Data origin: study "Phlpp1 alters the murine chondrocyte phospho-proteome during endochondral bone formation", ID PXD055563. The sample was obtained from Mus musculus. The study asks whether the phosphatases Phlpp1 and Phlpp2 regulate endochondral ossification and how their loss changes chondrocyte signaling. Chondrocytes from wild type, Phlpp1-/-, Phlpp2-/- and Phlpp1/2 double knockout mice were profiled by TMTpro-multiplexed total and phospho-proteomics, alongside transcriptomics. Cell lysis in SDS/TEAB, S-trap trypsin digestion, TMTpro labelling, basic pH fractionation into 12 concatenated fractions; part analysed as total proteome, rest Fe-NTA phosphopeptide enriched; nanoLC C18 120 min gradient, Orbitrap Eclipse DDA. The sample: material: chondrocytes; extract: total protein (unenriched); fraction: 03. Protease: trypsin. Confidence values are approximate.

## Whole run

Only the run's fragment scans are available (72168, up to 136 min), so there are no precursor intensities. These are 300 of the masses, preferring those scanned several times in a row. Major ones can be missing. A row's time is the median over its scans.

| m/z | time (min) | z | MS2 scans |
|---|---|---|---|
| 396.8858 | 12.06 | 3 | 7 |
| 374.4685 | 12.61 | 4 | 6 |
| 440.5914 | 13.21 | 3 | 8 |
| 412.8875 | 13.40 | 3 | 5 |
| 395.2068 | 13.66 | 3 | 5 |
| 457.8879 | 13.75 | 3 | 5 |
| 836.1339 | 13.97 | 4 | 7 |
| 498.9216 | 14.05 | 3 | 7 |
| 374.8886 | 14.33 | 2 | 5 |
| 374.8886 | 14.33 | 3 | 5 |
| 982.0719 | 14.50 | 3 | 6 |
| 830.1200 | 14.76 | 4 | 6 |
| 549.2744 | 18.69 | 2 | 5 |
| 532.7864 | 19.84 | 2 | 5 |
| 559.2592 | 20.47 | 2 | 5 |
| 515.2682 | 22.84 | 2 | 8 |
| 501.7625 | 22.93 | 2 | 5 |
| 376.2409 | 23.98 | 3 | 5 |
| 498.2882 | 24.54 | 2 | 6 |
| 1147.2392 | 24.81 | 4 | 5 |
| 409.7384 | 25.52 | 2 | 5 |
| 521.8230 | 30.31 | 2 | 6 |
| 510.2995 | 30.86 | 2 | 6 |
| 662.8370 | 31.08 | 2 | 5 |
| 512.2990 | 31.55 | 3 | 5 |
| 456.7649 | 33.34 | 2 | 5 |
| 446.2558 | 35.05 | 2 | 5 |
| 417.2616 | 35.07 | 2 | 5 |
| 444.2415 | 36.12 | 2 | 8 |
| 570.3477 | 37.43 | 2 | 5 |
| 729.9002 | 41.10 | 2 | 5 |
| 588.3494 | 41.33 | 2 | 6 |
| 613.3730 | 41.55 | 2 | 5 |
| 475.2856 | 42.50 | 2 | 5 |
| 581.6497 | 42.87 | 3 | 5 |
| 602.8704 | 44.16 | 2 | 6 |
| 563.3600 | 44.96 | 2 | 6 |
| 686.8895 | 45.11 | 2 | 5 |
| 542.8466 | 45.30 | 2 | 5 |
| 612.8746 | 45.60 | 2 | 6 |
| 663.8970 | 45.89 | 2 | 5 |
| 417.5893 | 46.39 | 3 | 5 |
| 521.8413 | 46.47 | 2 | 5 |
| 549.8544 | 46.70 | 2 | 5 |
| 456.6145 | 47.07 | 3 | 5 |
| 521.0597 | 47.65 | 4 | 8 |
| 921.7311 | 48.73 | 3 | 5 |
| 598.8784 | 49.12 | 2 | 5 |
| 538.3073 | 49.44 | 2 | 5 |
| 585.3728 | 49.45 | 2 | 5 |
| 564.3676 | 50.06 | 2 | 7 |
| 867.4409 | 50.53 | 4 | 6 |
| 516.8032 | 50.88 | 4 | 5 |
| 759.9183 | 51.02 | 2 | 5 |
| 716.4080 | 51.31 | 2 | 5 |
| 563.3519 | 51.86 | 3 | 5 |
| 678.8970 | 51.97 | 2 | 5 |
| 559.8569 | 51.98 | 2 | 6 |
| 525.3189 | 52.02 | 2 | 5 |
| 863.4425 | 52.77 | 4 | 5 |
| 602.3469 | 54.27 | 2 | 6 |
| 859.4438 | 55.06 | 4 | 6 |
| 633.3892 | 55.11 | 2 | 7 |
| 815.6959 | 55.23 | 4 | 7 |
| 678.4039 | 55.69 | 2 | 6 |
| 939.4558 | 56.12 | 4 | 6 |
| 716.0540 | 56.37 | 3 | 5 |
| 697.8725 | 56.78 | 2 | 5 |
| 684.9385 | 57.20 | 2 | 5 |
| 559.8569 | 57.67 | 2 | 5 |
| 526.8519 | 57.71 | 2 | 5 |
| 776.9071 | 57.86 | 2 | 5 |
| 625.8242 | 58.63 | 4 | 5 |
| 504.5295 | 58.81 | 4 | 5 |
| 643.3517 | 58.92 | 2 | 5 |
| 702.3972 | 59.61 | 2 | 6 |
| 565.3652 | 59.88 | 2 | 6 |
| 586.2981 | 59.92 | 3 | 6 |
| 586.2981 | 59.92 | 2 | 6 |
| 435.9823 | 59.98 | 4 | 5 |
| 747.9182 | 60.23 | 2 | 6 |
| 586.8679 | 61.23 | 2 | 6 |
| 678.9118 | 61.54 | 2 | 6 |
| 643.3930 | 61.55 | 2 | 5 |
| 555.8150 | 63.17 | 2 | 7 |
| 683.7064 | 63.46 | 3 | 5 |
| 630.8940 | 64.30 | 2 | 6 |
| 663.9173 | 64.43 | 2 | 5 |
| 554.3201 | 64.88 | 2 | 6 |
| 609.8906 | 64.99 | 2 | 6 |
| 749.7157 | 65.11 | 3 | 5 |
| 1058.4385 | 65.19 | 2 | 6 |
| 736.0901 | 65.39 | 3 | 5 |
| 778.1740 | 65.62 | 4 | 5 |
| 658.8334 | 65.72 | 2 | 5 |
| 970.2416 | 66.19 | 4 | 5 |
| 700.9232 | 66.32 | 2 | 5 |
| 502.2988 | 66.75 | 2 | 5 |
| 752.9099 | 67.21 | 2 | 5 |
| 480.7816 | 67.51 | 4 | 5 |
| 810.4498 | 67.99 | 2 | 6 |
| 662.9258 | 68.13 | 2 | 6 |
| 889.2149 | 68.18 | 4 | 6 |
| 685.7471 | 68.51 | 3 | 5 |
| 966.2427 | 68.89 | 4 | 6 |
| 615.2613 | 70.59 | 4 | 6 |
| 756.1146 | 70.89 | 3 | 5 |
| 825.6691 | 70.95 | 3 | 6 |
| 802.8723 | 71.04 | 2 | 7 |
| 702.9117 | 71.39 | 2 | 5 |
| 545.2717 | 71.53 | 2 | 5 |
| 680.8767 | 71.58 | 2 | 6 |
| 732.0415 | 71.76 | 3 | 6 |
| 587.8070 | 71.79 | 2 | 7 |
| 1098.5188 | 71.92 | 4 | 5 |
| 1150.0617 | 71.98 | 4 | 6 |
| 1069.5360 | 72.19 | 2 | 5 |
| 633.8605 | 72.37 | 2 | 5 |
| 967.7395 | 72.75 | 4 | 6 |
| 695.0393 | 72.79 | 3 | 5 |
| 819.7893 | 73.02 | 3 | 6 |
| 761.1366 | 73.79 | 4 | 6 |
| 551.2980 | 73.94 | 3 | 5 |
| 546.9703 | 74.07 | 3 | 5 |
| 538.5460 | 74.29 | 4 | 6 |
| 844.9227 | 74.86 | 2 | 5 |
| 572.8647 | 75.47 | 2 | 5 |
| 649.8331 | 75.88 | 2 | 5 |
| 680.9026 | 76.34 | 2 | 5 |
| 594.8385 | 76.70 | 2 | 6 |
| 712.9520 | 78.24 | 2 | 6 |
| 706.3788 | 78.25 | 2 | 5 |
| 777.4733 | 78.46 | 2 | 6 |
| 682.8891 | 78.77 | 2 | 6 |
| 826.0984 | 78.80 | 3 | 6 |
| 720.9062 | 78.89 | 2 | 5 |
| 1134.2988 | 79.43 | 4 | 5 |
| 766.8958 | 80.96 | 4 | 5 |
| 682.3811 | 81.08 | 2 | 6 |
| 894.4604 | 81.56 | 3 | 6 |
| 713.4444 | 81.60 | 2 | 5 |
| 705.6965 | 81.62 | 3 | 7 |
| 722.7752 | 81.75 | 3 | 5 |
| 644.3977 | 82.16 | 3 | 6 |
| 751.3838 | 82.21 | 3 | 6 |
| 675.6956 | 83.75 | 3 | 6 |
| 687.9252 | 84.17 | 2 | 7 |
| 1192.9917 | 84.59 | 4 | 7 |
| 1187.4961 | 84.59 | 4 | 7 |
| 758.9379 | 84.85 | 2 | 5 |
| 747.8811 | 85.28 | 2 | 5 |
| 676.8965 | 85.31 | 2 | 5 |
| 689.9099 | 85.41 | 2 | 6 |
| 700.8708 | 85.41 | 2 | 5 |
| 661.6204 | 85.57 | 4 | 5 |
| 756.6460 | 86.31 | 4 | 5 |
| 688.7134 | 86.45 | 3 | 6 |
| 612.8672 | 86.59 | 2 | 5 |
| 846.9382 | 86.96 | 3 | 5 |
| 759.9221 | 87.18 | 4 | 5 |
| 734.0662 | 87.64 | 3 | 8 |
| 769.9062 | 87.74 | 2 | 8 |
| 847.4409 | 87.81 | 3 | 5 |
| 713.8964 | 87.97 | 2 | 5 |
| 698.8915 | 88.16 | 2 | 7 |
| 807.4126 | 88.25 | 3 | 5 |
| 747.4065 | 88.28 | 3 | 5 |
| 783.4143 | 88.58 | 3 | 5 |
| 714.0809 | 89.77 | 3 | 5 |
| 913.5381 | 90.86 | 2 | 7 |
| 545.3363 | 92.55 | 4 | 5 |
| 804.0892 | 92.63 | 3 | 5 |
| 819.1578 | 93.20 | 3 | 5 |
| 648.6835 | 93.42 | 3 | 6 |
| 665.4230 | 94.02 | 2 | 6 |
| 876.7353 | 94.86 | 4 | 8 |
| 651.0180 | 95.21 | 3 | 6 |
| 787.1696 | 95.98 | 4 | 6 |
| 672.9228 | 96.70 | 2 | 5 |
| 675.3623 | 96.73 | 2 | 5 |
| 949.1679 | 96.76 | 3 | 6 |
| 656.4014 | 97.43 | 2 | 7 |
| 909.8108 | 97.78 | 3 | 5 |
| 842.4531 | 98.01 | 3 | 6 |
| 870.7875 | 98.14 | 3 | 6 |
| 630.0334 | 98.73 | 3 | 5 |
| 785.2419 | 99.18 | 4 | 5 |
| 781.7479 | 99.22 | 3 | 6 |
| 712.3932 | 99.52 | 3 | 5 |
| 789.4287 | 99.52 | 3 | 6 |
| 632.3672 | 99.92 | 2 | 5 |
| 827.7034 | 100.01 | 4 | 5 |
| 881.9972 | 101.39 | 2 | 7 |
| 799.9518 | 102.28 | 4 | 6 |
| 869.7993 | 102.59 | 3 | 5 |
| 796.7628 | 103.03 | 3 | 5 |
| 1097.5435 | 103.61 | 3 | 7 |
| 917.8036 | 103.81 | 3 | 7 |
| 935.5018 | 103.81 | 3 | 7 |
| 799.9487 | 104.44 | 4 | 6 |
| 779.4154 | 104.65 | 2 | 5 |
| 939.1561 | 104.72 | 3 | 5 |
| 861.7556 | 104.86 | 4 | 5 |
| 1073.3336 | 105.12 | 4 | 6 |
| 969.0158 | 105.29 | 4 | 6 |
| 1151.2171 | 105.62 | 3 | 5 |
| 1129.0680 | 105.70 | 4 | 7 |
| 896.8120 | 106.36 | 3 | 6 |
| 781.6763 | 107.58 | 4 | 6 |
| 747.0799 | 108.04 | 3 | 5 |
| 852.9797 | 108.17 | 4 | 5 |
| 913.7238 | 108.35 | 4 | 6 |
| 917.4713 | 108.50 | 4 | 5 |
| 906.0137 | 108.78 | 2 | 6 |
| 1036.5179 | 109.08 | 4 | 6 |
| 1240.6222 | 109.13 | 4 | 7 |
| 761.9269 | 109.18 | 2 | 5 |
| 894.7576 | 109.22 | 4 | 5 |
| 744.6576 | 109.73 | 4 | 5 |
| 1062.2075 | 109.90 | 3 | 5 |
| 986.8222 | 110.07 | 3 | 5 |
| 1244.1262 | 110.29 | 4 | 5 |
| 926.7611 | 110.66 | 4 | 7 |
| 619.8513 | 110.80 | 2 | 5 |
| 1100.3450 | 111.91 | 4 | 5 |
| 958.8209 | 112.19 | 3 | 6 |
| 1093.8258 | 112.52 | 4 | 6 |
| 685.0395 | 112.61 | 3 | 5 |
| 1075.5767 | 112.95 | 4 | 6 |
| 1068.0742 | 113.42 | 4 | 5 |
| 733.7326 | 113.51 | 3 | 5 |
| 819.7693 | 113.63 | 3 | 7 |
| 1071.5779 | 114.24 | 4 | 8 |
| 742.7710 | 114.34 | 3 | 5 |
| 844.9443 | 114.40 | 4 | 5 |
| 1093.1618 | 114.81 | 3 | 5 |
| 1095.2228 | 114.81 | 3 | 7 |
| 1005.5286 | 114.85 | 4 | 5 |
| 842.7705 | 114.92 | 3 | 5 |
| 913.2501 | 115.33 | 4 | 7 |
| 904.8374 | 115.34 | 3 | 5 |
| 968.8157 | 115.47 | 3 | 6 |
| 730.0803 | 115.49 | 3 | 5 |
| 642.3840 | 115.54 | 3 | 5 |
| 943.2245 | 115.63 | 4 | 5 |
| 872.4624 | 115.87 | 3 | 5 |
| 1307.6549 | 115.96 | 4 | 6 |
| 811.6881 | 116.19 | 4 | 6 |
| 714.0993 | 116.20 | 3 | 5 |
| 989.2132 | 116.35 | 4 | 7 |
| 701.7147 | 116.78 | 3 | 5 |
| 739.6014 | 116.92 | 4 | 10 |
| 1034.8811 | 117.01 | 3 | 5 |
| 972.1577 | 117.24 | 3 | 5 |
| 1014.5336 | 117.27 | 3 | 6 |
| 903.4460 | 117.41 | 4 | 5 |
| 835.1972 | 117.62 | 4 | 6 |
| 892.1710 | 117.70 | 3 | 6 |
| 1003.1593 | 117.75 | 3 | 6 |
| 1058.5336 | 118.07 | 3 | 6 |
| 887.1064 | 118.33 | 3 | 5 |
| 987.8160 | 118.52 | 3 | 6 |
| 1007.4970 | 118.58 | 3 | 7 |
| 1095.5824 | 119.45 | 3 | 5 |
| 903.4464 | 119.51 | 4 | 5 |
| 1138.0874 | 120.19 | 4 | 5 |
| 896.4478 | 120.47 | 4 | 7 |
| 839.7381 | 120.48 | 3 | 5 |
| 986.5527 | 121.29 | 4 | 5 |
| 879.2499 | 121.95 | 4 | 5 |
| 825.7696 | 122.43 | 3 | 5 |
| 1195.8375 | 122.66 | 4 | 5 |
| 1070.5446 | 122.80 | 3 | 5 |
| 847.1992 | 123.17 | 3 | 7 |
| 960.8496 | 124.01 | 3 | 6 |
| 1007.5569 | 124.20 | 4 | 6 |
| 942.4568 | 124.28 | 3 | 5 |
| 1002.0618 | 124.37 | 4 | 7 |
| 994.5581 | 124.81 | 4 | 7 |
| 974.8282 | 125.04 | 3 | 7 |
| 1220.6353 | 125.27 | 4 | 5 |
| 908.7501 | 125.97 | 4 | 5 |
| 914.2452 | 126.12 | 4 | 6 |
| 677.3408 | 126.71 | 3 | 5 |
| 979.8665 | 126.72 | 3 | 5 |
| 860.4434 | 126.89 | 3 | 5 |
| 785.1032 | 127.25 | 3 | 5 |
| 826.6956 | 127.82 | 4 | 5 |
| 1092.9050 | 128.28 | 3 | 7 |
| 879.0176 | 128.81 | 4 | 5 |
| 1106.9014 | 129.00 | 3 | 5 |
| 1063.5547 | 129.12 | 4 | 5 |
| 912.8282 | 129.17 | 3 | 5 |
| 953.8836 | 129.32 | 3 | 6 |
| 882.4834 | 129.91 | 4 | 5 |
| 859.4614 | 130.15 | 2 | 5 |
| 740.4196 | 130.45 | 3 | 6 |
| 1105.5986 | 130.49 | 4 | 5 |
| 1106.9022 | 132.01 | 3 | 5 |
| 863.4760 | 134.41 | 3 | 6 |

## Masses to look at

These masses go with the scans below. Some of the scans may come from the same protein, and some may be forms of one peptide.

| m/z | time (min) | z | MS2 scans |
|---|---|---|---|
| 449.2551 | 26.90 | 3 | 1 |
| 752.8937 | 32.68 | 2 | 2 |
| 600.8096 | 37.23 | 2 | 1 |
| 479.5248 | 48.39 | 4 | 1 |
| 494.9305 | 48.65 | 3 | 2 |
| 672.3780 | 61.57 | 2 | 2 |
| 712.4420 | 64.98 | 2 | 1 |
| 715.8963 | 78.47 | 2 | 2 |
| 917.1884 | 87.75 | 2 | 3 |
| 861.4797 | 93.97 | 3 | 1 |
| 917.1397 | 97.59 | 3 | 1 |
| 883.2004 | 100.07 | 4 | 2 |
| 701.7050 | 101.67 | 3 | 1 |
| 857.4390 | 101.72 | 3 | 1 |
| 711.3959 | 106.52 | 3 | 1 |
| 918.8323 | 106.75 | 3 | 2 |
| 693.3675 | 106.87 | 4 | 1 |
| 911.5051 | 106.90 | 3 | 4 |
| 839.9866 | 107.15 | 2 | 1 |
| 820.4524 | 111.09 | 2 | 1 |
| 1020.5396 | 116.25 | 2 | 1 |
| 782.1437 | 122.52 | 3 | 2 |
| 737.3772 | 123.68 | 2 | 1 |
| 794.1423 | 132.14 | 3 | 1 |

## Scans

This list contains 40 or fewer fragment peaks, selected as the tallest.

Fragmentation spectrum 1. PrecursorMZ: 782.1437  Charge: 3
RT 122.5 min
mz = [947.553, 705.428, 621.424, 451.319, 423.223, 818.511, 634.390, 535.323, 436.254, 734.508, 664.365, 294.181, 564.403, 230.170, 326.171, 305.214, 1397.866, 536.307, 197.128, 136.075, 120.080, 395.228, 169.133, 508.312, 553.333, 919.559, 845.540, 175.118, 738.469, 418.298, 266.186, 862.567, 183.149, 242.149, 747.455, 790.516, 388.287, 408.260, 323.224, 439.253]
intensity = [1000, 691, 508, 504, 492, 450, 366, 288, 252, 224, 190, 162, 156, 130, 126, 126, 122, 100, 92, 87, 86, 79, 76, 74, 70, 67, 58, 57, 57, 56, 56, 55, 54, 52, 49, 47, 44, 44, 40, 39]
Putative peptide: [TMTpro]-MVVALEPPVELQLGLK[TMTpro] (99%)
From: Nesprin-3 (Syne3, Q4FZC9)
Annotated peaks: y1 at 451.319 | y2 at 564.403 | y3 at 621.424 | y4 at 734.508 | y5 at 862.567 | y10 at 1397.866 | b1 at 436.254 | b2 at 535.323 | b3 at 634.390 | b4 at 705.428 | b5 at 818.511 | b6 at 947.553 | y5-NH3 at 845.540 | a1 at 408.260 | a5 at 790.516 | a6 at 919.559 | PV-CO internal at 169.133 | PV internal at 197.128 | LQ internal at 242.149 | PPV internal at 294.181 | PVE internal at 326.171 | EPPV internal at 423.223 | PVEL internal at 439.253 | PPVEL internal at 536.307 | PPVELQ internal at 664.365 | intact tag at 305.214

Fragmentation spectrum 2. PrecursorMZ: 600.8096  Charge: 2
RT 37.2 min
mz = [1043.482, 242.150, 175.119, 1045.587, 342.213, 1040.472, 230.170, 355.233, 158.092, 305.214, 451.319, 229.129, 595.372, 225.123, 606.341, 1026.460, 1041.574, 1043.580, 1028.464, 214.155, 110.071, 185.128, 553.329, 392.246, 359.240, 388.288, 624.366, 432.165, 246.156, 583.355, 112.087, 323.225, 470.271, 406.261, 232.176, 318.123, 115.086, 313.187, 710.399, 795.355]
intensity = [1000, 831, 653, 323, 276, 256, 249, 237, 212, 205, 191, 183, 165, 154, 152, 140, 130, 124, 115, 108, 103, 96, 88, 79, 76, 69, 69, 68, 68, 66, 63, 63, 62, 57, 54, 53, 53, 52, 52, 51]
Putative peptide: [TMTpro]-TFAQNC[Carbamidomethyl]R (95%)
From: F-box/LRR-repeat protein 20 (Fbxl20, Q9CZV8) (or a close relative)
Annotated peaks: y1 at 175.119 | y6 at 795.355 | b1 at 406.261 | b2 at 553.329 | b3 at 624.366 | y1-NH3 at 158.092 | y2-NH3 at 318.123 | y3-NH3 at 432.165 | immonium R-NH3 at 112.087 | intact tag at 305.214

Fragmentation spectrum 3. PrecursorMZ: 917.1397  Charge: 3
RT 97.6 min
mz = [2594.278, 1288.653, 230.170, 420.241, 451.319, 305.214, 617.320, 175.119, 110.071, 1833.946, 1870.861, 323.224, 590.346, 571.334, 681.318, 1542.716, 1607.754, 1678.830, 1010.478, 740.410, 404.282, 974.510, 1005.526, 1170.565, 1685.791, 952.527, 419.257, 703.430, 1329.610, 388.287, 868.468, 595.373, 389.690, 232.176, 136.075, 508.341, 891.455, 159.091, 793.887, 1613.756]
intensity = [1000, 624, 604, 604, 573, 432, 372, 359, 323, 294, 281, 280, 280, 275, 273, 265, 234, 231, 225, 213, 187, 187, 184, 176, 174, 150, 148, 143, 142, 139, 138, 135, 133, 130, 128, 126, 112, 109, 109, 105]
Putative peptide: [TMTpro]-DLGLSESGEDVNAAILDESGK[TMTpro] with a sodium ion in place of a proton (+21.982 Da) (unlocalised) (90%)
From: Protein disulfide-isomerase A4 (Pdia4, P08003)
Annotated peaks: y1 at 451.319 | y2 at 508.341 | y3 at 595.373 | y6 at 952.527 | b1 at 420.241 | b3 at 590.346 | b4 at 703.430 | b10 at 1329.610 | b12 at 1542.716 | b13 at 1613.756 | intact tag at 305.214

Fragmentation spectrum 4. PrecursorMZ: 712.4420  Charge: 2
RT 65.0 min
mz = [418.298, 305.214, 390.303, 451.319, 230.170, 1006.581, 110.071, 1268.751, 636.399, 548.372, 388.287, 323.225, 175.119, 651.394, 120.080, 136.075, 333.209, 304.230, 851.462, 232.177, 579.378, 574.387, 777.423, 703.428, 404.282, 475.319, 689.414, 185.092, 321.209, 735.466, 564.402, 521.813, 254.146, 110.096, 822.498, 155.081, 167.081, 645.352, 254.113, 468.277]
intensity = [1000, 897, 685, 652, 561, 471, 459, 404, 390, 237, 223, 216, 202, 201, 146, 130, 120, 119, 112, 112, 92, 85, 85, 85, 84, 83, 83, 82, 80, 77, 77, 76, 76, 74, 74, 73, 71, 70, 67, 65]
Putative peptide: [TMTpro]-LPSSVGQK[TMTpro] (99%)
From: DNA methyltransferase 1-associated protein 1 (Dmap1, Q9JI44)
Annotated peaks: y1 at 451.319 | y2 at 579.378 | y3 at 636.399 | y4 at 735.466 | y5 at 822.498 | y7 at 1006.581 | b1 at 418.298 | b4 at 689.414 | a1 at 390.303 | a3 at 574.387 | precursor-H2O 2+ at 703.428 | PS-H2O internal at 167.081 | PS internal at 185.092 | intact tag at 305.214

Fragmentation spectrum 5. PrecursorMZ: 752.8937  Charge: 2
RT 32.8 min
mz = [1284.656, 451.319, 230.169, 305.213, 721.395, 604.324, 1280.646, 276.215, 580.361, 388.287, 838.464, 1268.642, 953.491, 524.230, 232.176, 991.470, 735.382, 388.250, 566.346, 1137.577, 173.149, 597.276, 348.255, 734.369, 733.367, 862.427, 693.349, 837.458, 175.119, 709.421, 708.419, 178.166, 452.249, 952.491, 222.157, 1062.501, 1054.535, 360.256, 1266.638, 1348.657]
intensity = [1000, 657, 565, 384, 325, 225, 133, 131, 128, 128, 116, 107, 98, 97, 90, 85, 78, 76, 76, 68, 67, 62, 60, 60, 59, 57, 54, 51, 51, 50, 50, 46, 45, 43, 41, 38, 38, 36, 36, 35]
Putative peptide: [TMTpro]-M[Oxidation]TDEQEK[TMTpro] (99%)
From: Transcription factor SOX-9 (Sox9, Q04887)
Annotated peaks: y1 at 451.319 | y2 at 580.361 | y3 at 708.419 | y4 at 837.458 | y5 at 952.491 | b1 at 452.249 | b3-CH4SO at 604.324 | b4-CH4SO at 733.367 | intact tag at 305.213

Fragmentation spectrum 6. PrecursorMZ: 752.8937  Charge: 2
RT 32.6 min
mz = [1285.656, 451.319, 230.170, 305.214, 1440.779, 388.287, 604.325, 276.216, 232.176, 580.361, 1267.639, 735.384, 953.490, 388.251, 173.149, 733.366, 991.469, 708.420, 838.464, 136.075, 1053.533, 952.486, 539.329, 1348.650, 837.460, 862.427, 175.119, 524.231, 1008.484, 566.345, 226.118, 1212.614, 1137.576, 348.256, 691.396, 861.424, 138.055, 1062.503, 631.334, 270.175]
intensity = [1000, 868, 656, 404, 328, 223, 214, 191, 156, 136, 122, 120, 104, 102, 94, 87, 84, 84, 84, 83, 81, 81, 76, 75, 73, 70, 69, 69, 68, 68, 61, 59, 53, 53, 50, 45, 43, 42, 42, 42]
Same precursor as scan 5 and at about the same time. Recurring here: scan 5's y1, y2, y3, y4 and y5.
Putative peptide: [TMTpro]-M[Oxidation]TDEQEK[TMTpro] (99%)
From: Transcription factor SOX-9 (Sox9, Q04887)
Annotated peaks: y1 at 451.319 | y2 at 580.361 | y3 at 708.420 | y4 at 837.460 | y5 at 952.486 | y6 at 1053.533 | y3-NH3 at 691.396 | b3-CH4SO at 604.325 | b4-CH4SO at 733.366 | b5-CH4SO at 861.424 | intact tag at 305.214

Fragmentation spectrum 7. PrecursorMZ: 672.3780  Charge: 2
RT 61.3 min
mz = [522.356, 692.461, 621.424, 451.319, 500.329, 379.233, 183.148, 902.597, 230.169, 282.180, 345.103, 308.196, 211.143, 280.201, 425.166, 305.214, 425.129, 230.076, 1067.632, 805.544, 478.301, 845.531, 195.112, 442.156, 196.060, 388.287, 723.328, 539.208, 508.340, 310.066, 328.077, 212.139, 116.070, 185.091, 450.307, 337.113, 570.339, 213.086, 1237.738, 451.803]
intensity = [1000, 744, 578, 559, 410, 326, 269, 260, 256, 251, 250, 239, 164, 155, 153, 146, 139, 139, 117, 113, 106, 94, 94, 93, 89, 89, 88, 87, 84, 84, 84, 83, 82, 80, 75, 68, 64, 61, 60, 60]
Putative peptide: DNDPPIAVAK[TMTpro] (99%)
From: Protein disulfide-isomerase A4 (Pdia4, P08003)
Annotated peaks: y1 at 451.319 | y2 at 522.356 | y3 at 621.424 | y4 at 692.461 | y5 at 805.544 | y6 at 902.597 | y6 2+ at 451.803 | y7 2+ at 500.329 | b2 at 230.076 | b3 at 345.103 | b4 at 442.156 | b5 at 539.208 | b7 at 723.328 | b3-NH3 at 328.077 | b4-NH3 at 425.129 | PI-CO internal at 183.148 | DP-CO internal at 185.091 | PP internal at 195.112 | PI internal at 211.143 | DP internal at 213.086 | PIA internal at 282.180 | PPI internal at 308.196 | PPIA internal at 379.233 | PPIAV internal at 478.301 | intact tag at 305.214

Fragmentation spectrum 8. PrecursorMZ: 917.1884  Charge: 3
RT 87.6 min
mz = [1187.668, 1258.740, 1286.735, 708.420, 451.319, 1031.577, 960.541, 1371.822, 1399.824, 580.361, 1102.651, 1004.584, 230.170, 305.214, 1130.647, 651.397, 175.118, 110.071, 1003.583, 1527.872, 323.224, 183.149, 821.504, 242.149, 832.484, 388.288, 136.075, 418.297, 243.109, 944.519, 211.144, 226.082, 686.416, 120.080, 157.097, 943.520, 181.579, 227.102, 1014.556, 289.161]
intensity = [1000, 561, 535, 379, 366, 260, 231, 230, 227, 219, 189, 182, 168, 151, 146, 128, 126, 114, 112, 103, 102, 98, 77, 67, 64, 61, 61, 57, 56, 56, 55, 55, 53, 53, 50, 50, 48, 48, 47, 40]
Putative peptide: [TMTpro]-RLEEQAVGVIQNTSPLGAEK[TMTpro] with an M+2 precursor (65%) or [TMTpro]-RLEEQAVGVIQN[Deamidated]TSPLGAEK[TMTpro] with an M+1 precursor (30%)
The 1 Da shift has two readings: isotope or deamidation.
From: Nesprin-3 (Syne3, Q4FZC9)
Annotated peaks, assuming the first: y1 at 451.319 | y2 at 580.361 | y3 at 651.397 | y4 at 708.420 | y5 at 821.504 | b4 at 832.484 | b5 at 960.541 | b6 at 1031.577 | b7 at 1130.647 | b8 at 1187.668 | b9 at 1286.735 | b10 at 1399.824 | b11 at 1527.872 | b3-NH3 at 686.416 | b5-NH3 at 943.520 | b6-NH3 at 1014.556 | a6 at 1003.583 | a7 at 1102.651 | a9 at 1258.740 | a10 at 1371.822 | VG internal at 157.097 | PL-CO internal at 183.149 | PL internal at 211.144 | IQ internal at 242.149 | QN internal at 243.109 | intact tag at 305.214 | b5-NH3 isotope at 944.519 | a6 isotope at 1004.584

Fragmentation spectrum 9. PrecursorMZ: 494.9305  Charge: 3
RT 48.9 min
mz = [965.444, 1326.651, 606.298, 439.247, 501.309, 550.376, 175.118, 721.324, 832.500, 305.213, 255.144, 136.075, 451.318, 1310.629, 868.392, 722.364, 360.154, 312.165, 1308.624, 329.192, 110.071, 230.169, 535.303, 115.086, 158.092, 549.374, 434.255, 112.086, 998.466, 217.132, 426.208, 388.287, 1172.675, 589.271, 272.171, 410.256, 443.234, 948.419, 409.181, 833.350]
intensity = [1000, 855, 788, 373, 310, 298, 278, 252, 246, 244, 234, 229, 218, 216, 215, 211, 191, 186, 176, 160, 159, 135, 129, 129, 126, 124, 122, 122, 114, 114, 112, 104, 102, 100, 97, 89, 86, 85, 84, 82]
Putative peptide: [TMTpro]-GRPFDYNGPR (99%)
From: Protein disulfide-isomerase A4 (Pdia4, P08003)
Annotated peaks: y1 at 175.118 | y2 at 272.171 | y3 at 329.192 | y4 at 443.234 | y5 at 606.298 | y6 at 721.324 | y7 at 868.392 | y8 at 965.444 | b5 2+ at 439.247 | y1-NH3 at 158.092 | y2-NH3 at 255.144 | y3-NH3 at 312.165 | y4-NH3 at 426.208 | y5-NH3 at 589.271 | y8-NH3 at 948.419 | b2-NH3 at 501.309 | PFD internal at 360.154 | immonium R-NH3 at 112.086 | immonium Y at 136.075 | intact tag at 305.213

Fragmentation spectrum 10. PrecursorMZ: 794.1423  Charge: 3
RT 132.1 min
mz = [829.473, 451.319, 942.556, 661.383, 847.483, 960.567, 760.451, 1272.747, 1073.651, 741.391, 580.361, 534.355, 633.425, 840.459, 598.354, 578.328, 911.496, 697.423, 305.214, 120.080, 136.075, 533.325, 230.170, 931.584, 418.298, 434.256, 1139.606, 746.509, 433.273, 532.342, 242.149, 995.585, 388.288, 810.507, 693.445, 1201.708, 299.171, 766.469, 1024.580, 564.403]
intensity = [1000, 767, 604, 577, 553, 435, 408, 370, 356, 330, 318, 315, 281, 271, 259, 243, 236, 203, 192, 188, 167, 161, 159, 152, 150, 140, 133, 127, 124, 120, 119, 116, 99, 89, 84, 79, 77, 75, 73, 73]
Putative peptide: [TMTpro]-EVQVSLLQALGQLVM[Oxidation]K[TMTpro] (99%)
From: Nesprin-3 (Syne3, Q4FZC9)
Annotated peaks: y1 at 451.319 | y2 at 598.354 | y3 at 697.423 | y4 at 810.507 | y6 at 995.585 | b1 at 434.256 | b2 at 533.325 | b3 at 661.383 | b4 at 760.451 | b5 at 847.483 | b6 at 960.567 | b7 at 1073.651 | b8 at 1201.708 | b9 at 1272.747 | y2-CH4SO at 534.355 | y3-CH4SO at 633.425 | y4-CH4SO at 746.509 | y6-CH4SO at 931.584 | b5-H2O at 829.473 | b6-H2O at 942.556 | LQ internal at 242.149 | LGQ internal at 299.171 | intact tag at 305.214
Probable co-eluting peptide: [TMTpro]-LC[Carbamidomethyl]YVALDFEQEM[Oxidation]ATAASSSSLEK[TMTpro] (4+), giving b2 at 578.328 | y2 at 580.361 | y3 at 693.445 | b3 at 741.391 | b4 at 840.459 | b5 at 911.496 | b6 at 1024.580 | b7 at 1139.606

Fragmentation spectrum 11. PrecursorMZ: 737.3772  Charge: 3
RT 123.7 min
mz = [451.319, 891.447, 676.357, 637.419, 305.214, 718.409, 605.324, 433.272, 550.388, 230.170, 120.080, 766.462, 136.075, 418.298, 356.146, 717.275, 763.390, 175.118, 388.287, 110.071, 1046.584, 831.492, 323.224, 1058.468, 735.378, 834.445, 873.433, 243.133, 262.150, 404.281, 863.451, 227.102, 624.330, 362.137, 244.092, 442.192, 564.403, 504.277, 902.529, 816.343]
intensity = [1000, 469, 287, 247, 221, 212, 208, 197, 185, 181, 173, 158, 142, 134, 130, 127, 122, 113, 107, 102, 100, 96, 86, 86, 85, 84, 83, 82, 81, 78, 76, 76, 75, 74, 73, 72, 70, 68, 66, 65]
Putative peptide: none found

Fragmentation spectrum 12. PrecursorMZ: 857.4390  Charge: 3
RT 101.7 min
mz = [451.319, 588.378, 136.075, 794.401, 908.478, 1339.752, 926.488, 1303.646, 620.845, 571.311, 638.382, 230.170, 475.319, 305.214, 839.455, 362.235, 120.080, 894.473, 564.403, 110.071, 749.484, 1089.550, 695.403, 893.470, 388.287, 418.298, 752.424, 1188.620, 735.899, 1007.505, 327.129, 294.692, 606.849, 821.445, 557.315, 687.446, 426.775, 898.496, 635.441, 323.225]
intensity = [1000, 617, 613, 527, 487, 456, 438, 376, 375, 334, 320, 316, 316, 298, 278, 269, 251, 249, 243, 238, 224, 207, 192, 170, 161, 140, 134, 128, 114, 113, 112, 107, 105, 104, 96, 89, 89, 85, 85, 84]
Putative peptide: [TMTpro]-GLYGGSSYVDFLC[Carbamidomethyl]C[Carbamidomethyl]VHK[TMTpro] (99%)
From: SEC24 homolog D, COPII coat complex component (Sec24d, Q6NXL1)
Annotated peaks: y1 at 451.319 | y2 at 588.378 | y2 2+ at 294.692 | y3 at 687.446 | y5 at 1007.505 | b1 at 362.235 | b2 at 475.319 | b3 at 638.382 | b4 at 695.403 | b5 at 752.424 | b6 at 839.455 | b7 at 926.488 | b8 at 1089.550 | b9 at 1188.620 | b10 at 1303.646 | b6-H2O at 821.445 | b7-H2O at 908.478 | a7 at 898.496 | immonium H at 110.071 | immonium F at 120.080 | immonium Y at 136.075 | intact tag at 305.214
Probable co-eluting peptide: [TMTpro]-IC[Carbamidomethyl]SEVLQMEPDNVNALK[TMTpro] (3+), giving y2 at 564.403 | y3 at 635.441 | y4 at 749.484 | b4 at 794.401 | b5 at 893.470

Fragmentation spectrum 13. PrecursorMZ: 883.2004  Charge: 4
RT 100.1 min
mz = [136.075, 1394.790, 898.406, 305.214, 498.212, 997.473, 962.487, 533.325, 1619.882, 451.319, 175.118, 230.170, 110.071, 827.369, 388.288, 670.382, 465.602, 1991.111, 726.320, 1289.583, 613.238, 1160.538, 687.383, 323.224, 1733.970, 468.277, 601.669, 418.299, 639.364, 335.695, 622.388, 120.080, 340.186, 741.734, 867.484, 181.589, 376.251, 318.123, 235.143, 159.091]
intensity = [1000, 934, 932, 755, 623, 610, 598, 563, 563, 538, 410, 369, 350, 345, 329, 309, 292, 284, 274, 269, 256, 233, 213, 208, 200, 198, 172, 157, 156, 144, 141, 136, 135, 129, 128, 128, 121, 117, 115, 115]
Putative peptide: [TMTpro]-LDHYEK[TMTpro]PELSLGSYEYVATLDYC[Carbamidomethyl]R (99%)
From: SEC24 homolog D, COPII coat complex component (Sec24d, Q6NXL1)
Annotated peaks: y1 at 175.118 | y3 at 498.212 | y4 at 613.238 | y5 at 726.320 | y6 at 827.369 | y7 at 898.406 | y8 at 997.473 | y9 at 1160.538 | y10 at 1289.583 | b1 at 418.299 | b2 at 533.325 | b3 at 670.382 | b3 2+ at 335.695 | b5 at 962.487 | b6 at 1394.790 | b6 3+ at 465.602 | b9 at 1733.970 | b9 2+ at 867.484 | b12 at 1991.111 | y2-NH3 at 318.123 | PEL internal at 340.186 | immonium H at 110.071 | immonium Y at 136.075 | intact tag at 305.214

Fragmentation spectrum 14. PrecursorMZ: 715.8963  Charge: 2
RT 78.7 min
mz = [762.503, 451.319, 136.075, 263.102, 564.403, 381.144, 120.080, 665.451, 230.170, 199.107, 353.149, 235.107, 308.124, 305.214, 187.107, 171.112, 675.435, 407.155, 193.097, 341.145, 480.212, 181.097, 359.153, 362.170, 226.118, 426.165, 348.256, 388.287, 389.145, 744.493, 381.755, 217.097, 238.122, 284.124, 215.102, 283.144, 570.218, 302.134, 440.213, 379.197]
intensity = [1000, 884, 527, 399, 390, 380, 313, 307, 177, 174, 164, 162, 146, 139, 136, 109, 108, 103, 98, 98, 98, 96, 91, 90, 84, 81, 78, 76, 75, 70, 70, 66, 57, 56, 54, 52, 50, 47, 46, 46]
Putative peptide: FDVSGYPTIK[TMTpro] (50%) or FDVSGYPTLK[TMTpro] (50%)
The I/L forms fit the peaks equally well.
From: Protein disulfide-isomerase A4 (Pdia4, P08003)
Annotated peaks, assuming the first: y1 at 451.319 | y2 at 564.403 | y3 at 665.451 | y4 at 762.503 | b2 at 263.102 | b3 at 362.170 | y4-H2O at 744.493 | a2 at 235.107 | PT-CO internal at 171.112 | PT-H2O internal at 181.097 | VS internal at 187.107 | PT internal at 199.107 | DV internal at 215.102 | DVS-H2O internal at 284.124 | DVS internal at 302.134 | SGY internal at 308.124 | DVSG internal at 359.153 | immonium F at 120.080 | immonium Y at 136.075 | intact tag at 305.214

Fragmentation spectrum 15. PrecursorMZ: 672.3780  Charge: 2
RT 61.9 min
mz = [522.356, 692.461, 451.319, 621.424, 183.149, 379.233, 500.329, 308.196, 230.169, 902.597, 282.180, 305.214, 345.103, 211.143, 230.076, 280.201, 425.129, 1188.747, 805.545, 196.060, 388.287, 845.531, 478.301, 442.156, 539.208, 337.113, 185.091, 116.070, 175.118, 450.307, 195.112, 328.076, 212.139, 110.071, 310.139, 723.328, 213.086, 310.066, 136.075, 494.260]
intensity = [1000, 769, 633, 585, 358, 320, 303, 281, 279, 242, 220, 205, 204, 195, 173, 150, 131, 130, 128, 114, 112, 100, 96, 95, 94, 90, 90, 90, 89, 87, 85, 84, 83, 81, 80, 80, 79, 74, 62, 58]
Same precursor as scan 7. Shared peaks include scan 7's b7, y1, y2, y3, y4, y5, y6 and y7 2+.
Putative peptide: DNDPPIAVAK[TMTpro] (99%)
From: Protein disulfide-isomerase A4 (Pdia4, P08003)
Annotated peaks: y1 at 451.319 | y2 at 522.356 | y3 at 621.424 | y4 at 692.461 | y5 at 805.545 | y6 at 902.597 | y7 2+ at 500.329 | b2 at 230.076 | b3 at 345.103 | b4 at 442.156 | b5 at 539.208 | b7 at 723.328 | b3-NH3 at 328.076 | b4-NH3 at 425.129 | PI-CO internal at 183.149 | DP-CO internal at 185.091 | PP internal at 195.112 | PI internal at 211.143 | DP internal at 213.086 | PIA internal at 282.180 | PPI internal at 308.196 | DPP internal at 310.139 | PPIA internal at 379.233 | PPIAV internal at 478.301 | intact tag at 305.214

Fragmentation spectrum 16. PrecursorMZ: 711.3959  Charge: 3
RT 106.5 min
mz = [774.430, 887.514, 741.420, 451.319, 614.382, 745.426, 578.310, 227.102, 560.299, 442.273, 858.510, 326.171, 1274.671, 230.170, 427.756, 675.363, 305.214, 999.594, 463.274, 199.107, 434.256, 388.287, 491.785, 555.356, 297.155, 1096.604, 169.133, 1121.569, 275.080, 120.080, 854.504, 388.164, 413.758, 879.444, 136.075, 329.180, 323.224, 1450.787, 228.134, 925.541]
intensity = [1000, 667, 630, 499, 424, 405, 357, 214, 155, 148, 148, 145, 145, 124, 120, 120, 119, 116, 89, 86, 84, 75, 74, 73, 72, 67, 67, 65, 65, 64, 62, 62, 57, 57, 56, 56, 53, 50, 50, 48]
Putative peptide: [TMTpro]-EGSPVLLNC[Carbamidomethyl]LMYK[TMTpro] (99%)
From: Dolichyl-diphosphooligosaccharide--protein glycosyltransferase subunit STT3A (Stt3a, P46978)
Annotated peaks: y1 at 451.319 | y2 at 614.382 | y3 at 745.426 | y4 at 858.510 | b1 at 434.256 | b3 at 578.310 | b4 at 675.363 | b5 at 774.430 | b6 at 887.514 | b9 at 1274.671 | b3-H2O at 560.299 | LN internal at 228.134 | NC[Carbamidomethyl] internal at 275.080 | LNC[Carbamidomethyl] internal at 388.164 | immonium Y at 136.075 | intact tag at 305.214

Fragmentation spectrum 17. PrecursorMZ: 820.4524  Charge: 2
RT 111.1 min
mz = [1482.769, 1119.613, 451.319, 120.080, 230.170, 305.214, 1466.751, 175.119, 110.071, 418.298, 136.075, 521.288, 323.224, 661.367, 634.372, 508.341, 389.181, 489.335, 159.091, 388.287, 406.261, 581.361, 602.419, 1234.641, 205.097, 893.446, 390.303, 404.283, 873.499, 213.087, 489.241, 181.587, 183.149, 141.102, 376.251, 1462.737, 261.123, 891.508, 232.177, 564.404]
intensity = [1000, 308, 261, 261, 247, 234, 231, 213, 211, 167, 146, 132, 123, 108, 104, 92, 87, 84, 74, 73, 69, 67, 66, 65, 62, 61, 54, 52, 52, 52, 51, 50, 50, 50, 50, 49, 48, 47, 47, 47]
Putative peptide: [TMTpro]-TDLLGSIFGQER (99%)
From: Nesprin-3 (Syne3, Q4FZC9)
Annotated peaks: y1 at 175.119 | y4 at 489.241 | y8 at 893.446 | y10 at 1119.613 | y11 at 1234.641 | b1 at 406.261 | b2 at 521.288 | b3 at 634.372 | b6 at 891.508 | b6-H2O at 873.499 | immonium F at 120.080 | intact tag at 305.214

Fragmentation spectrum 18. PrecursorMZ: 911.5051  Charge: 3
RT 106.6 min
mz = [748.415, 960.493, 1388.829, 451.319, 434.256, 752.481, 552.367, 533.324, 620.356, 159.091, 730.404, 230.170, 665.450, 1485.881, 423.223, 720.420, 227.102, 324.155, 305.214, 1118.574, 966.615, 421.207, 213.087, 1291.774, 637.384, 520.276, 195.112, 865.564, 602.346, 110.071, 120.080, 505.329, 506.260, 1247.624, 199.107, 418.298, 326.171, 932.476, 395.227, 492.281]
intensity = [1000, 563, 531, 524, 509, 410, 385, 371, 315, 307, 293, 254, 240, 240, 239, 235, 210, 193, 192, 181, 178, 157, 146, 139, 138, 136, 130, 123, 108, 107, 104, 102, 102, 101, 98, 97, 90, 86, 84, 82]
Putative peptide: [TMTpro]-EVSQPDWTPPPEVTLSLTK[TMTpro] (99%)
From: Protein disulfide-isomerase A4 (Pdia4, P08003)
Annotated peaks: y1 at 451.319 | y2 at 552.367 | y3 at 665.450 | y4 at 752.481 | y5 at 865.564 | y6 at 966.615 | y9 at 1291.774 | y10 at 1388.829 | y11 at 1485.881 | b1 at 434.256 | b2 at 533.324 | b3 at 620.356 | b4 at 748.415 | b6 at 960.493 | b8 at 1247.624 | y9-H2O 2+ at 637.384 | b3-H2O at 602.346 | b4-H2O at 730.404 | a2 at 505.329 | a4 at 720.420 | PP internal at 195.112 | TP internal at 199.107 | PD internal at 213.087 | PE internal at 227.102 | PPE internal at 324.155 | PEV internal at 326.171 | PPPE internal at 421.207 | PPEV internal at 423.223 | PPPEV internal at 520.276 | immonium W at 159.091 | intact tag at 305.214

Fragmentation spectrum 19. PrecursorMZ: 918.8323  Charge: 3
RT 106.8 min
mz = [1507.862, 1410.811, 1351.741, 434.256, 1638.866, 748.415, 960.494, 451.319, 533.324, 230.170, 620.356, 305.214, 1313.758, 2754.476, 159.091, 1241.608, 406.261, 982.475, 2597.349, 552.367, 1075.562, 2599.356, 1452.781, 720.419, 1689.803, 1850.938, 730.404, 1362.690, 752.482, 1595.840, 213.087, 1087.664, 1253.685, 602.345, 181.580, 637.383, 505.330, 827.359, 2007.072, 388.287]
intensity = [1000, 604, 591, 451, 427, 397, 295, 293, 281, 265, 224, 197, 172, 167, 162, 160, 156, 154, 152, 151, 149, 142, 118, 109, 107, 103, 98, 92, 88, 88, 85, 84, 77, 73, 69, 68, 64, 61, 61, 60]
Relative to scan 18, this peptide measures about 21.98 Da heavier. Recurring here: that scan's b1, b2, b3, b4, b6, y1, y2 and y4. Shifted by that mass: that scan's y9 to 1313.758, y10 to 1410.811, y11 to 1507.862.
Putative peptide: [TMTpro]-EVSQPDWTPPPEVTLSLTK[TMTpro] with a sodium ion in place of a proton (+21.982 Da) (unlocalised) (90%)
From: Protein disulfide-isomerase A4 (Pdia4, P08003)
Annotated peaks: y1 at 451.319 | y2 at 552.367 | y4 at 752.482 | y9 at 1313.758 | y10 at 1410.811 | y11 at 1507.862 | y15 at 2007.072 | b1 at 434.256 | b2 at 533.324 | b3 at 620.356 | b4 at 748.415 | b6 at 960.494 | b12 at 1689.803 | b3-H2O at 602.345 | b4-H2O at 730.404 | a1 at 406.261 | a2 at 505.330 | a4 at 720.419 | precursor at 2754.476 | PD internal at 213.087 | immonium W at 159.091 | intact tag at 305.214

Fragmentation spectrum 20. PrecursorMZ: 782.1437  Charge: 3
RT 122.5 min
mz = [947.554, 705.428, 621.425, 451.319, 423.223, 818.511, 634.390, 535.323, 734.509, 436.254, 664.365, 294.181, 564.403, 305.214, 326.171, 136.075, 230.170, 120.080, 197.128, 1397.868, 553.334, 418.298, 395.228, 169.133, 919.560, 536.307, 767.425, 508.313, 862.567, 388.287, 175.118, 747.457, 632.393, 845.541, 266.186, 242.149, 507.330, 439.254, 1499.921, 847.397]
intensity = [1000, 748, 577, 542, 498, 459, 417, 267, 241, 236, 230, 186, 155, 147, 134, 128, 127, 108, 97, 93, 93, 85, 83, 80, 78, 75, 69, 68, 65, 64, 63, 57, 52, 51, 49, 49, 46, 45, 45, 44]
Same precursor as scan 1 and at about the same time. Shared peaks include that scan's b5, b6, y1, y2, y3, y4, y5 and y10.
Putative peptide: [TMTpro]-MVVALEPPVELQLGLK[TMTpro] (99%)
From: Nesprin-3 (Syne3, Q4FZC9)
Annotated peaks: y1 at 451.319 | y2 at 564.403 | y3 at 621.425 | y4 at 734.509 | y5 at 862.567 | y10 at 1397.868 | b1 at 436.254 | b2 at 535.323 | b3 at 634.390 | b4 at 705.428 | b5 at 818.511 | b6 at 947.554 | y5-NH3 at 845.541 | a2 at 507.330 | a6 at 919.560 | PV-CO internal at 169.133 | PV internal at 197.128 | LQ internal at 242.149 | PPV internal at 294.181 | PVE internal at 326.171 | EPPV internal at 423.223 | PVEL internal at 439.254 | PPVEL internal at 536.307 | PPVELQ internal at 664.365 | intact tag at 305.214

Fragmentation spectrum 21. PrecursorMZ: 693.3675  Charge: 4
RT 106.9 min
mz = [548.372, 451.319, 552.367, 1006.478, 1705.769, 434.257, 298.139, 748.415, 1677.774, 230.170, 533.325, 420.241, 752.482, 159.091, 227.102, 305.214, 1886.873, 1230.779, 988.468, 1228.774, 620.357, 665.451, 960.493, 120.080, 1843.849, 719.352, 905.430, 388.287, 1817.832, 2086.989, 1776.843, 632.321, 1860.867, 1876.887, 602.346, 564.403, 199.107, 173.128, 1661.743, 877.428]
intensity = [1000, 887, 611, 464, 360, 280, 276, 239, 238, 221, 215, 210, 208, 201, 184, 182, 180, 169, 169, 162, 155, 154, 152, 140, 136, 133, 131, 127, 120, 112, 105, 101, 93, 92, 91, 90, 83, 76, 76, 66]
Against scan 18, the neutral mass is about 37.95 Da heavier. Shared peaks include scan 18's b2, b3, b4, b6, y1, y2, y3 and y4.
Putative peptide: [TMTpro]-EVSQPDWTPPPEVTLSLTK[TMTpro], carrying a calcium ion in place of two protons (+37.947 Da) at an undetermined site (90%)
From: Protein disulfide-isomerase A4 (Pdia4, P08003)
Annotated peaks: y1 at 451.319 | y2 at 552.367 | y3 at 665.451 | y4 at 752.482 | b1 at 434.257 | b2 at 533.325 | b3 at 620.357 | b4 at 748.415 | b6 at 960.493 | b12 at 1705.769 | b3-H2O at 602.346 | a12 at 1677.774 | TP internal at 199.107 | immonium W at 159.091 | intact tag at 305.214

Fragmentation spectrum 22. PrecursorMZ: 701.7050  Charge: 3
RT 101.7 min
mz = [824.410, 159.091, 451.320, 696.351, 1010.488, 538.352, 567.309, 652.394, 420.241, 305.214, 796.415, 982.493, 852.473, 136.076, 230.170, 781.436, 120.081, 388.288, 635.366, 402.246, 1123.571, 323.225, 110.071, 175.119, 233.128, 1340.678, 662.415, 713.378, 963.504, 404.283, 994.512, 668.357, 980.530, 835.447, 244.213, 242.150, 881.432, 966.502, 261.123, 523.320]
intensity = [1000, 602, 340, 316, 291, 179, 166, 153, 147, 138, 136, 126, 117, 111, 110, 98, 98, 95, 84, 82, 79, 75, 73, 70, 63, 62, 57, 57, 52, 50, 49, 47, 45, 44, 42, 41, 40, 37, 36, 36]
Putative peptide: [TMTpro]-DFEQWLQAENSK[TMTpro] (99%)
From: Nesprin-3 (Syne3, Q4FZC9)
Annotated peaks: y1 at 451.320 | y2 at 538.352 | y3 at 652.394 | y4 at 781.436 | y5 at 852.473 | y6 at 980.530 | b1 at 420.241 | b2 at 567.309 | b3 at 696.351 | b4 at 824.410 | b5 at 1010.488 | b6 at 1123.571 | y3-NH3 at 635.366 | y5-NH3 at 835.447 | y6-NH3 at 963.504 | a3 at 668.357 | a4 at 796.415 | a5 at 982.493 | LQ internal at 242.150 | immonium F at 120.081 | immonium W at 159.091 | intact tag at 305.214

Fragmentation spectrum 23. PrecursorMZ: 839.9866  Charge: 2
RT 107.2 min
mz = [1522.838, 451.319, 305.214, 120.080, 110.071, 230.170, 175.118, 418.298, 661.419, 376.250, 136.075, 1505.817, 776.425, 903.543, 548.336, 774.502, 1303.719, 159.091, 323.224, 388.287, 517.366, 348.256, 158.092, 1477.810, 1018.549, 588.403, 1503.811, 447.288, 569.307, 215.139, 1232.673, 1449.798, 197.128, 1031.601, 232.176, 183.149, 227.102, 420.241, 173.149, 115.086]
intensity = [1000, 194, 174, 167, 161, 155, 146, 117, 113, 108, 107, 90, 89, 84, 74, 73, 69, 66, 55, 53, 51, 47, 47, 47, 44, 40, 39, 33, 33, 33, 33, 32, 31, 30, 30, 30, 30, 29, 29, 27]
Putative peptide: [TMTpro]-AATLLEQVTSSVR (99%)
From: Nesprin-3 (Syne3, Q4FZC9)
Annotated peaks: y1 at 175.118 | y7 at 776.425 | y9 at 1018.549 | y11 at 1232.673 | y12 at 1303.719 | b1 at 376.250 | b2 at 447.288 | b3 at 548.336 | b4 at 661.419 | b5 at 774.502 | b6 at 903.543 | b7 at 1031.601 | y1-NH3 at 158.092 | a1 at 348.256 | intact tag at 305.214

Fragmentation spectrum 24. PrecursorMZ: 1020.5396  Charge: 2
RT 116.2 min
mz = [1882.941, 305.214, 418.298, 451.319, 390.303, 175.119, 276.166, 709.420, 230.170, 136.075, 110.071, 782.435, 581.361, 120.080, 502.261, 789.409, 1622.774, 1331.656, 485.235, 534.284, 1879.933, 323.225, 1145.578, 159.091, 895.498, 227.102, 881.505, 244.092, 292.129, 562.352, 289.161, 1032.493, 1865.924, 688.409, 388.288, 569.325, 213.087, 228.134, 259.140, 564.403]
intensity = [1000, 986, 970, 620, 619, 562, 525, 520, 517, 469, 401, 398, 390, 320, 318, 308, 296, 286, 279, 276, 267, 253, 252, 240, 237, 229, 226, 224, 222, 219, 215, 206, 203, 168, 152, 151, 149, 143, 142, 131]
Putative peptide: [TMTpro]-IYQWINELSSPETR (99%)
From: CCR4-NOT transcription complex subunit 9 (Cnot9, Q9JKY0)
Annotated peaks: y1 at 175.119 | y2 at 276.166 | y4 at 502.261 | y7 at 789.409 | y9 at 1032.493 | y10 at 1145.578 | y11 at 1331.656 | y13 at 1622.774 | b1 at 418.298 | b2 at 581.361 | b3 at 709.420 | b4 at 895.498 | y2-NH3 at 259.140 | y4-NH3 at 485.235 | a1 at 390.303 | PE internal at 227.102 | IN internal at 228.134 | NE internal at 244.092 | YQ internal at 292.129 | immonium Y at 136.075 | immonium W at 159.091 | intact tag at 305.214

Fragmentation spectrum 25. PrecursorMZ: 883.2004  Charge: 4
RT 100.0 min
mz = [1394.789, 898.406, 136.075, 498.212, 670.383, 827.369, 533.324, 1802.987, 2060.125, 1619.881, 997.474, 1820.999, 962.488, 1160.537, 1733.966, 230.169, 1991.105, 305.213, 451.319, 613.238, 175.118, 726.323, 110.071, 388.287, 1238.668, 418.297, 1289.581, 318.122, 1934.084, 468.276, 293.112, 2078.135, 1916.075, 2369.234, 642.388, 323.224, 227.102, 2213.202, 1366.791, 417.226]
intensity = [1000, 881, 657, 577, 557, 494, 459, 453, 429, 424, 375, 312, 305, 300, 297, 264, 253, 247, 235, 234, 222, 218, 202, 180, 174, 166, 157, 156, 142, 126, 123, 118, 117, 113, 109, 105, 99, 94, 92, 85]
The same precursor as scan 13 and at about the same time. The peaks in common include that scan's y3, y4, y5, y6, y7, y8, y9 and y10.
Putative peptide: [TMTpro]-LDHYEK[TMTpro]PELSLGSYEYVATLDYC[Carbamidomethyl]R (99%)
From: SEC24 homolog D, COPII coat complex component (Sec24d, Q6NXL1)
Annotated peaks: y1 at 175.118 | y3 at 498.212 | y4 at 613.238 | y5 at 726.323 | y6 at 827.369 | y7 at 898.406 | y8 at 997.474 | y9 at 1160.537 | y10 at 1289.581 | b1 at 418.297 | b2 at 533.324 | b3 at 670.383 | b4 2+ at 417.226 | b5 at 962.488 | b6 at 1394.789 | b9 at 1733.966 | b10 at 1820.999 | b11 at 1934.084 | b12 at 1991.105 | b13 at 2078.135 | y2-NH3 at 318.122 | b10-H2O at 1802.987 | b11-H2O at 1916.075 | b13-H2O at 2060.125 | a3 at 642.388 | a6 at 1366.791 | PE internal at 227.102 | YE internal at 293.112 | immonium H at 110.071 | immonium Y at 136.075 | intact tag at 305.213

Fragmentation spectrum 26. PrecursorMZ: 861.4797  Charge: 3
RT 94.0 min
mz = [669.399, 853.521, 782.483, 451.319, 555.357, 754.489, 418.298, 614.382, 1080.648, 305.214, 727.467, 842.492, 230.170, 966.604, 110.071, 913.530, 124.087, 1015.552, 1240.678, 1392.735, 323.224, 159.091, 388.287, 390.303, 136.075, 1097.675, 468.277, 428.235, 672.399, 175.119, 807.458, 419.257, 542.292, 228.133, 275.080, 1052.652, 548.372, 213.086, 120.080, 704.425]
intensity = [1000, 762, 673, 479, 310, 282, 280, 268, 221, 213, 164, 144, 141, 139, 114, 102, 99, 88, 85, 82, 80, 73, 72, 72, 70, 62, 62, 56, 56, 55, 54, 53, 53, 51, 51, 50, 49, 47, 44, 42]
Putative peptide: [TMTpro]-IHNLALNC[Carbamidomethyl]STQLADLYK[TMTpro] (99%)
From: SEC24 homolog D, COPII coat complex component (Sec24d, Q6NXL1)
Annotated peaks: y1 at 451.319 | y2 at 614.382 | y3 at 727.467 | y4 at 842.492 | y5 at 913.530 | b1 at 418.298 | b2 at 555.357 | b3 at 669.399 | b4 at 782.483 | b5 at 853.521 | b6 at 966.604 | b7 at 1080.648 | b8 at 1240.678 | a1 at 390.303 | a4 at 754.489 | a7 at 1052.652 | NL internal at 228.133 | NC[Carbamidomethyl] internal at 275.080 | immonium H at 110.071 | immonium Y at 136.075 | intact tag at 305.214

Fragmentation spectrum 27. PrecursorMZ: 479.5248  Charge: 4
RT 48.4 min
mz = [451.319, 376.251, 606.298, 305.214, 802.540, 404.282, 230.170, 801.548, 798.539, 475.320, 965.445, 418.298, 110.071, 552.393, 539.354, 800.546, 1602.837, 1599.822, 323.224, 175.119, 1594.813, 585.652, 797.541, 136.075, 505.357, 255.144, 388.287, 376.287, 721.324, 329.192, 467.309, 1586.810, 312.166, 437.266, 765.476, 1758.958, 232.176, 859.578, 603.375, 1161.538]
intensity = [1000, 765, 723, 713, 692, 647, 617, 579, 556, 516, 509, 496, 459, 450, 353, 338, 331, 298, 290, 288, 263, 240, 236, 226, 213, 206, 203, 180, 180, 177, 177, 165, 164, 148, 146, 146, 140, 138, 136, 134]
Relative to scan 9, this peptide measures about 432.30 Da heavier. Shared peaks include scan 9's y1, y3, y5, y6 and y8.
Putative peptide: [TMTpro]-K[TMTpro]GRPFDYNGPR (99%)
From: Protein disulfide-isomerase A4 (Pdia4, P08003)
Annotated peaks: y1 at 175.119 | y3 at 329.192 | y5 at 606.298 | y6 at 721.324 | y8 at 965.445 | b6 3+ at 437.266 | y2-NH3 at 255.144 | y3-NH3 at 312.166 | y10-NH3 at 1161.538 | b3-NH3 2+ at 467.309 | immonium Y at 136.075 | intact tag at 305.214

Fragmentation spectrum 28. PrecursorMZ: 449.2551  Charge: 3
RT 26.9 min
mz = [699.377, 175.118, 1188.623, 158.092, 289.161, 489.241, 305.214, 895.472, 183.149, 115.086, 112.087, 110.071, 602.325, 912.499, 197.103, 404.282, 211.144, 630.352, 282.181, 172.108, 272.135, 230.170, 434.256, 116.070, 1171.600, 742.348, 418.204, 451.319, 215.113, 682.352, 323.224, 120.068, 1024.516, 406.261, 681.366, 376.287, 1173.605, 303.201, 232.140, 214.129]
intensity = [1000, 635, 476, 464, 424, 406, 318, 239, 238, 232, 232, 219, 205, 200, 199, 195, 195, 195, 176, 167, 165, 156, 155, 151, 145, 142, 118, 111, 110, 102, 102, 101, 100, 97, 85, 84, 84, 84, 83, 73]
Putative peptide: [TMTpro]-EGRPLAEGGR (99%)
From: Transcription factor SOX-9 (Sox9, Q04887)
Annotated peaks: y1 at 175.118 | y2 at 232.140 | y3 at 289.161 | y4 at 418.204 | y5 at 489.241 | y6 at 602.325 | y7 at 699.377 | y9 at 912.499 | b1 at 434.256 | y1-NH3 at 158.092 | y2-H2O at 214.129 | y2-NH3 at 215.113 | y3-NH3 at 272.135 | y7-H2O at 681.366 | y7-NH3 at 682.352 | y9-NH3 at 895.472 | b3-NH3 at 630.352 | a1 at 406.261 | PL-CO internal at 183.149 | PL internal at 211.144 | PLA internal at 282.181 | immonium R-NH3 at 112.087 | intact tag at 305.214

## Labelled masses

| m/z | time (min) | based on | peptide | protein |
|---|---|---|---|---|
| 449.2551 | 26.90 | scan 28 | [TMTpro]-EGRPLAEGGR | Sox9 |
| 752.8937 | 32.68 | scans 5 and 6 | [TMTpro]-M[Oxidation]TDEQEK[TMTpro] | Sox9 |
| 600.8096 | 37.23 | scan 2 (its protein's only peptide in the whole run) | [TMTpro]-TFAQNC[Carbamidomethyl]R | Fbxl20 (or a close relative) (rests on one peptide) |
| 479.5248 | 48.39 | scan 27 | [TMTpro]-K[TMTpro]GRPFDYNGPR | Pdia4 |
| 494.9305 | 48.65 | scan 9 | [TMTpro]-GRPFDYNGPR | Pdia4 |
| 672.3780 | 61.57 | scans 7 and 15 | DNDPPIAVAK[TMTpro] | Pdia4 |
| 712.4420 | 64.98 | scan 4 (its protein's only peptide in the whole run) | [TMTpro]-LPSSVGQK[TMTpro] | Dmap1 (rests on one peptide) |
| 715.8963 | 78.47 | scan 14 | FDVSGYPTIK[TMTpro] (I or L uncertain) | Pdia4 |
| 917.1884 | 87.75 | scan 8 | [TMTpro]-RLEEQAVGVIQNTSPLGAEK[TMTpro] with an M+2 precursor (uncertain) | Syne3 |
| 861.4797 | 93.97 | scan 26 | [TMTpro]-IHNLALNC[Carbamidomethyl]STQLADLYK[TMTpro] | Sec24d |
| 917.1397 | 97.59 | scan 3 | [TMTpro]-DLGLSESGEDVNAAILDESGK[TMTpro] with a sodium ion in place of a proton (+21.982 Da) (unlocalised) | Pdia4 |
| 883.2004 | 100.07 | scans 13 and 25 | [TMTpro]-LDHYEK[TMTpro]PELSLGSYEYVATLDYC[Carbamidomethyl]R | Sec24d |
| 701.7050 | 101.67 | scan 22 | [TMTpro]-DFEQWLQAENSK[TMTpro] | Syne3 |
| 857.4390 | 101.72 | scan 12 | [TMTpro]-GLYGGSSYVDFLC[Carbamidomethyl]C[Carbamidomethyl]VHK[TMTpro] | Sec24d |
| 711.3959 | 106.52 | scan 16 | [TMTpro]-EGSPVLLNC[Carbamidomethyl]LMYK[TMTpro] | Stt3a |
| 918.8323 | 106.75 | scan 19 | [TMTpro]-EVSQPDWTPPPEVTLSLTK[TMTpro] with a sodium ion in place of a proton (+21.982 Da); the site is not settled | Pdia4 |
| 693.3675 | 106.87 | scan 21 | [TMTpro]-EVSQPDWTPPPEVTLSLTK[TMTpro] and a calcium ion in place of two protons (+37.947 Da), position not fixed by the fragments | Pdia4 |
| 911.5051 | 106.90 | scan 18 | [TMTpro]-EVSQPDWTPPPEVTLSLTK[TMTpro] | Pdia4 |
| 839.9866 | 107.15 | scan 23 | [TMTpro]-AATLLEQVTSSVR | Syne3 |
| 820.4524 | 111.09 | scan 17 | [TMTpro]-TDLLGSIFGQER | Syne3 |
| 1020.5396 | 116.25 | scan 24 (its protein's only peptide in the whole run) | [TMTpro]-IYQWINELSSPETR | Cnot9 (rests on one peptide) |
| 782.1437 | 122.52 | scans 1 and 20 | [TMTpro]-MVVALEPPVELQLGLK[TMTpro] | Syne3 |
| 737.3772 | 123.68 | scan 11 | unassigned | - |
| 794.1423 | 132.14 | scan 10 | [TMTpro]-EVQVSLLQALGQLVM[Oxidation]K[TMTpro] | Syne3 |

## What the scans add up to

- Scans 1, 8, 10, 17, 20, 22 and 23: 6 peptides of Nesprin-3 (Syne3, Q4FZC9). These scans cover residues 132-147, 278-297, 502-526, 700-715 and 810-821 of its 975 residues.
- Scans 3, 7, 9, 14, 15, 18, 19, 21 and 27: 6 peptides of Protein disulfide-isomerase A4 (Pdia4, P08003). These scans cover residues 103-112, 125-134, 159-177, 253-263 and 457-477 of its 638 residues.
- Scans 5, 6 and 28: 2 peptides of Transcription factor SOX-9 (Sox9, Q04887). These scans cover residues 10-16 and 255-264 of its 507 residues.
- Scans 12, 13, 25 and 26: 3 peptides of SEC24 homolog D, COPII coat complex component (Sec24d, Q6NXL1). These scans cover residues 409-432, 762-778 and 1009-1025 of its 1032 residues.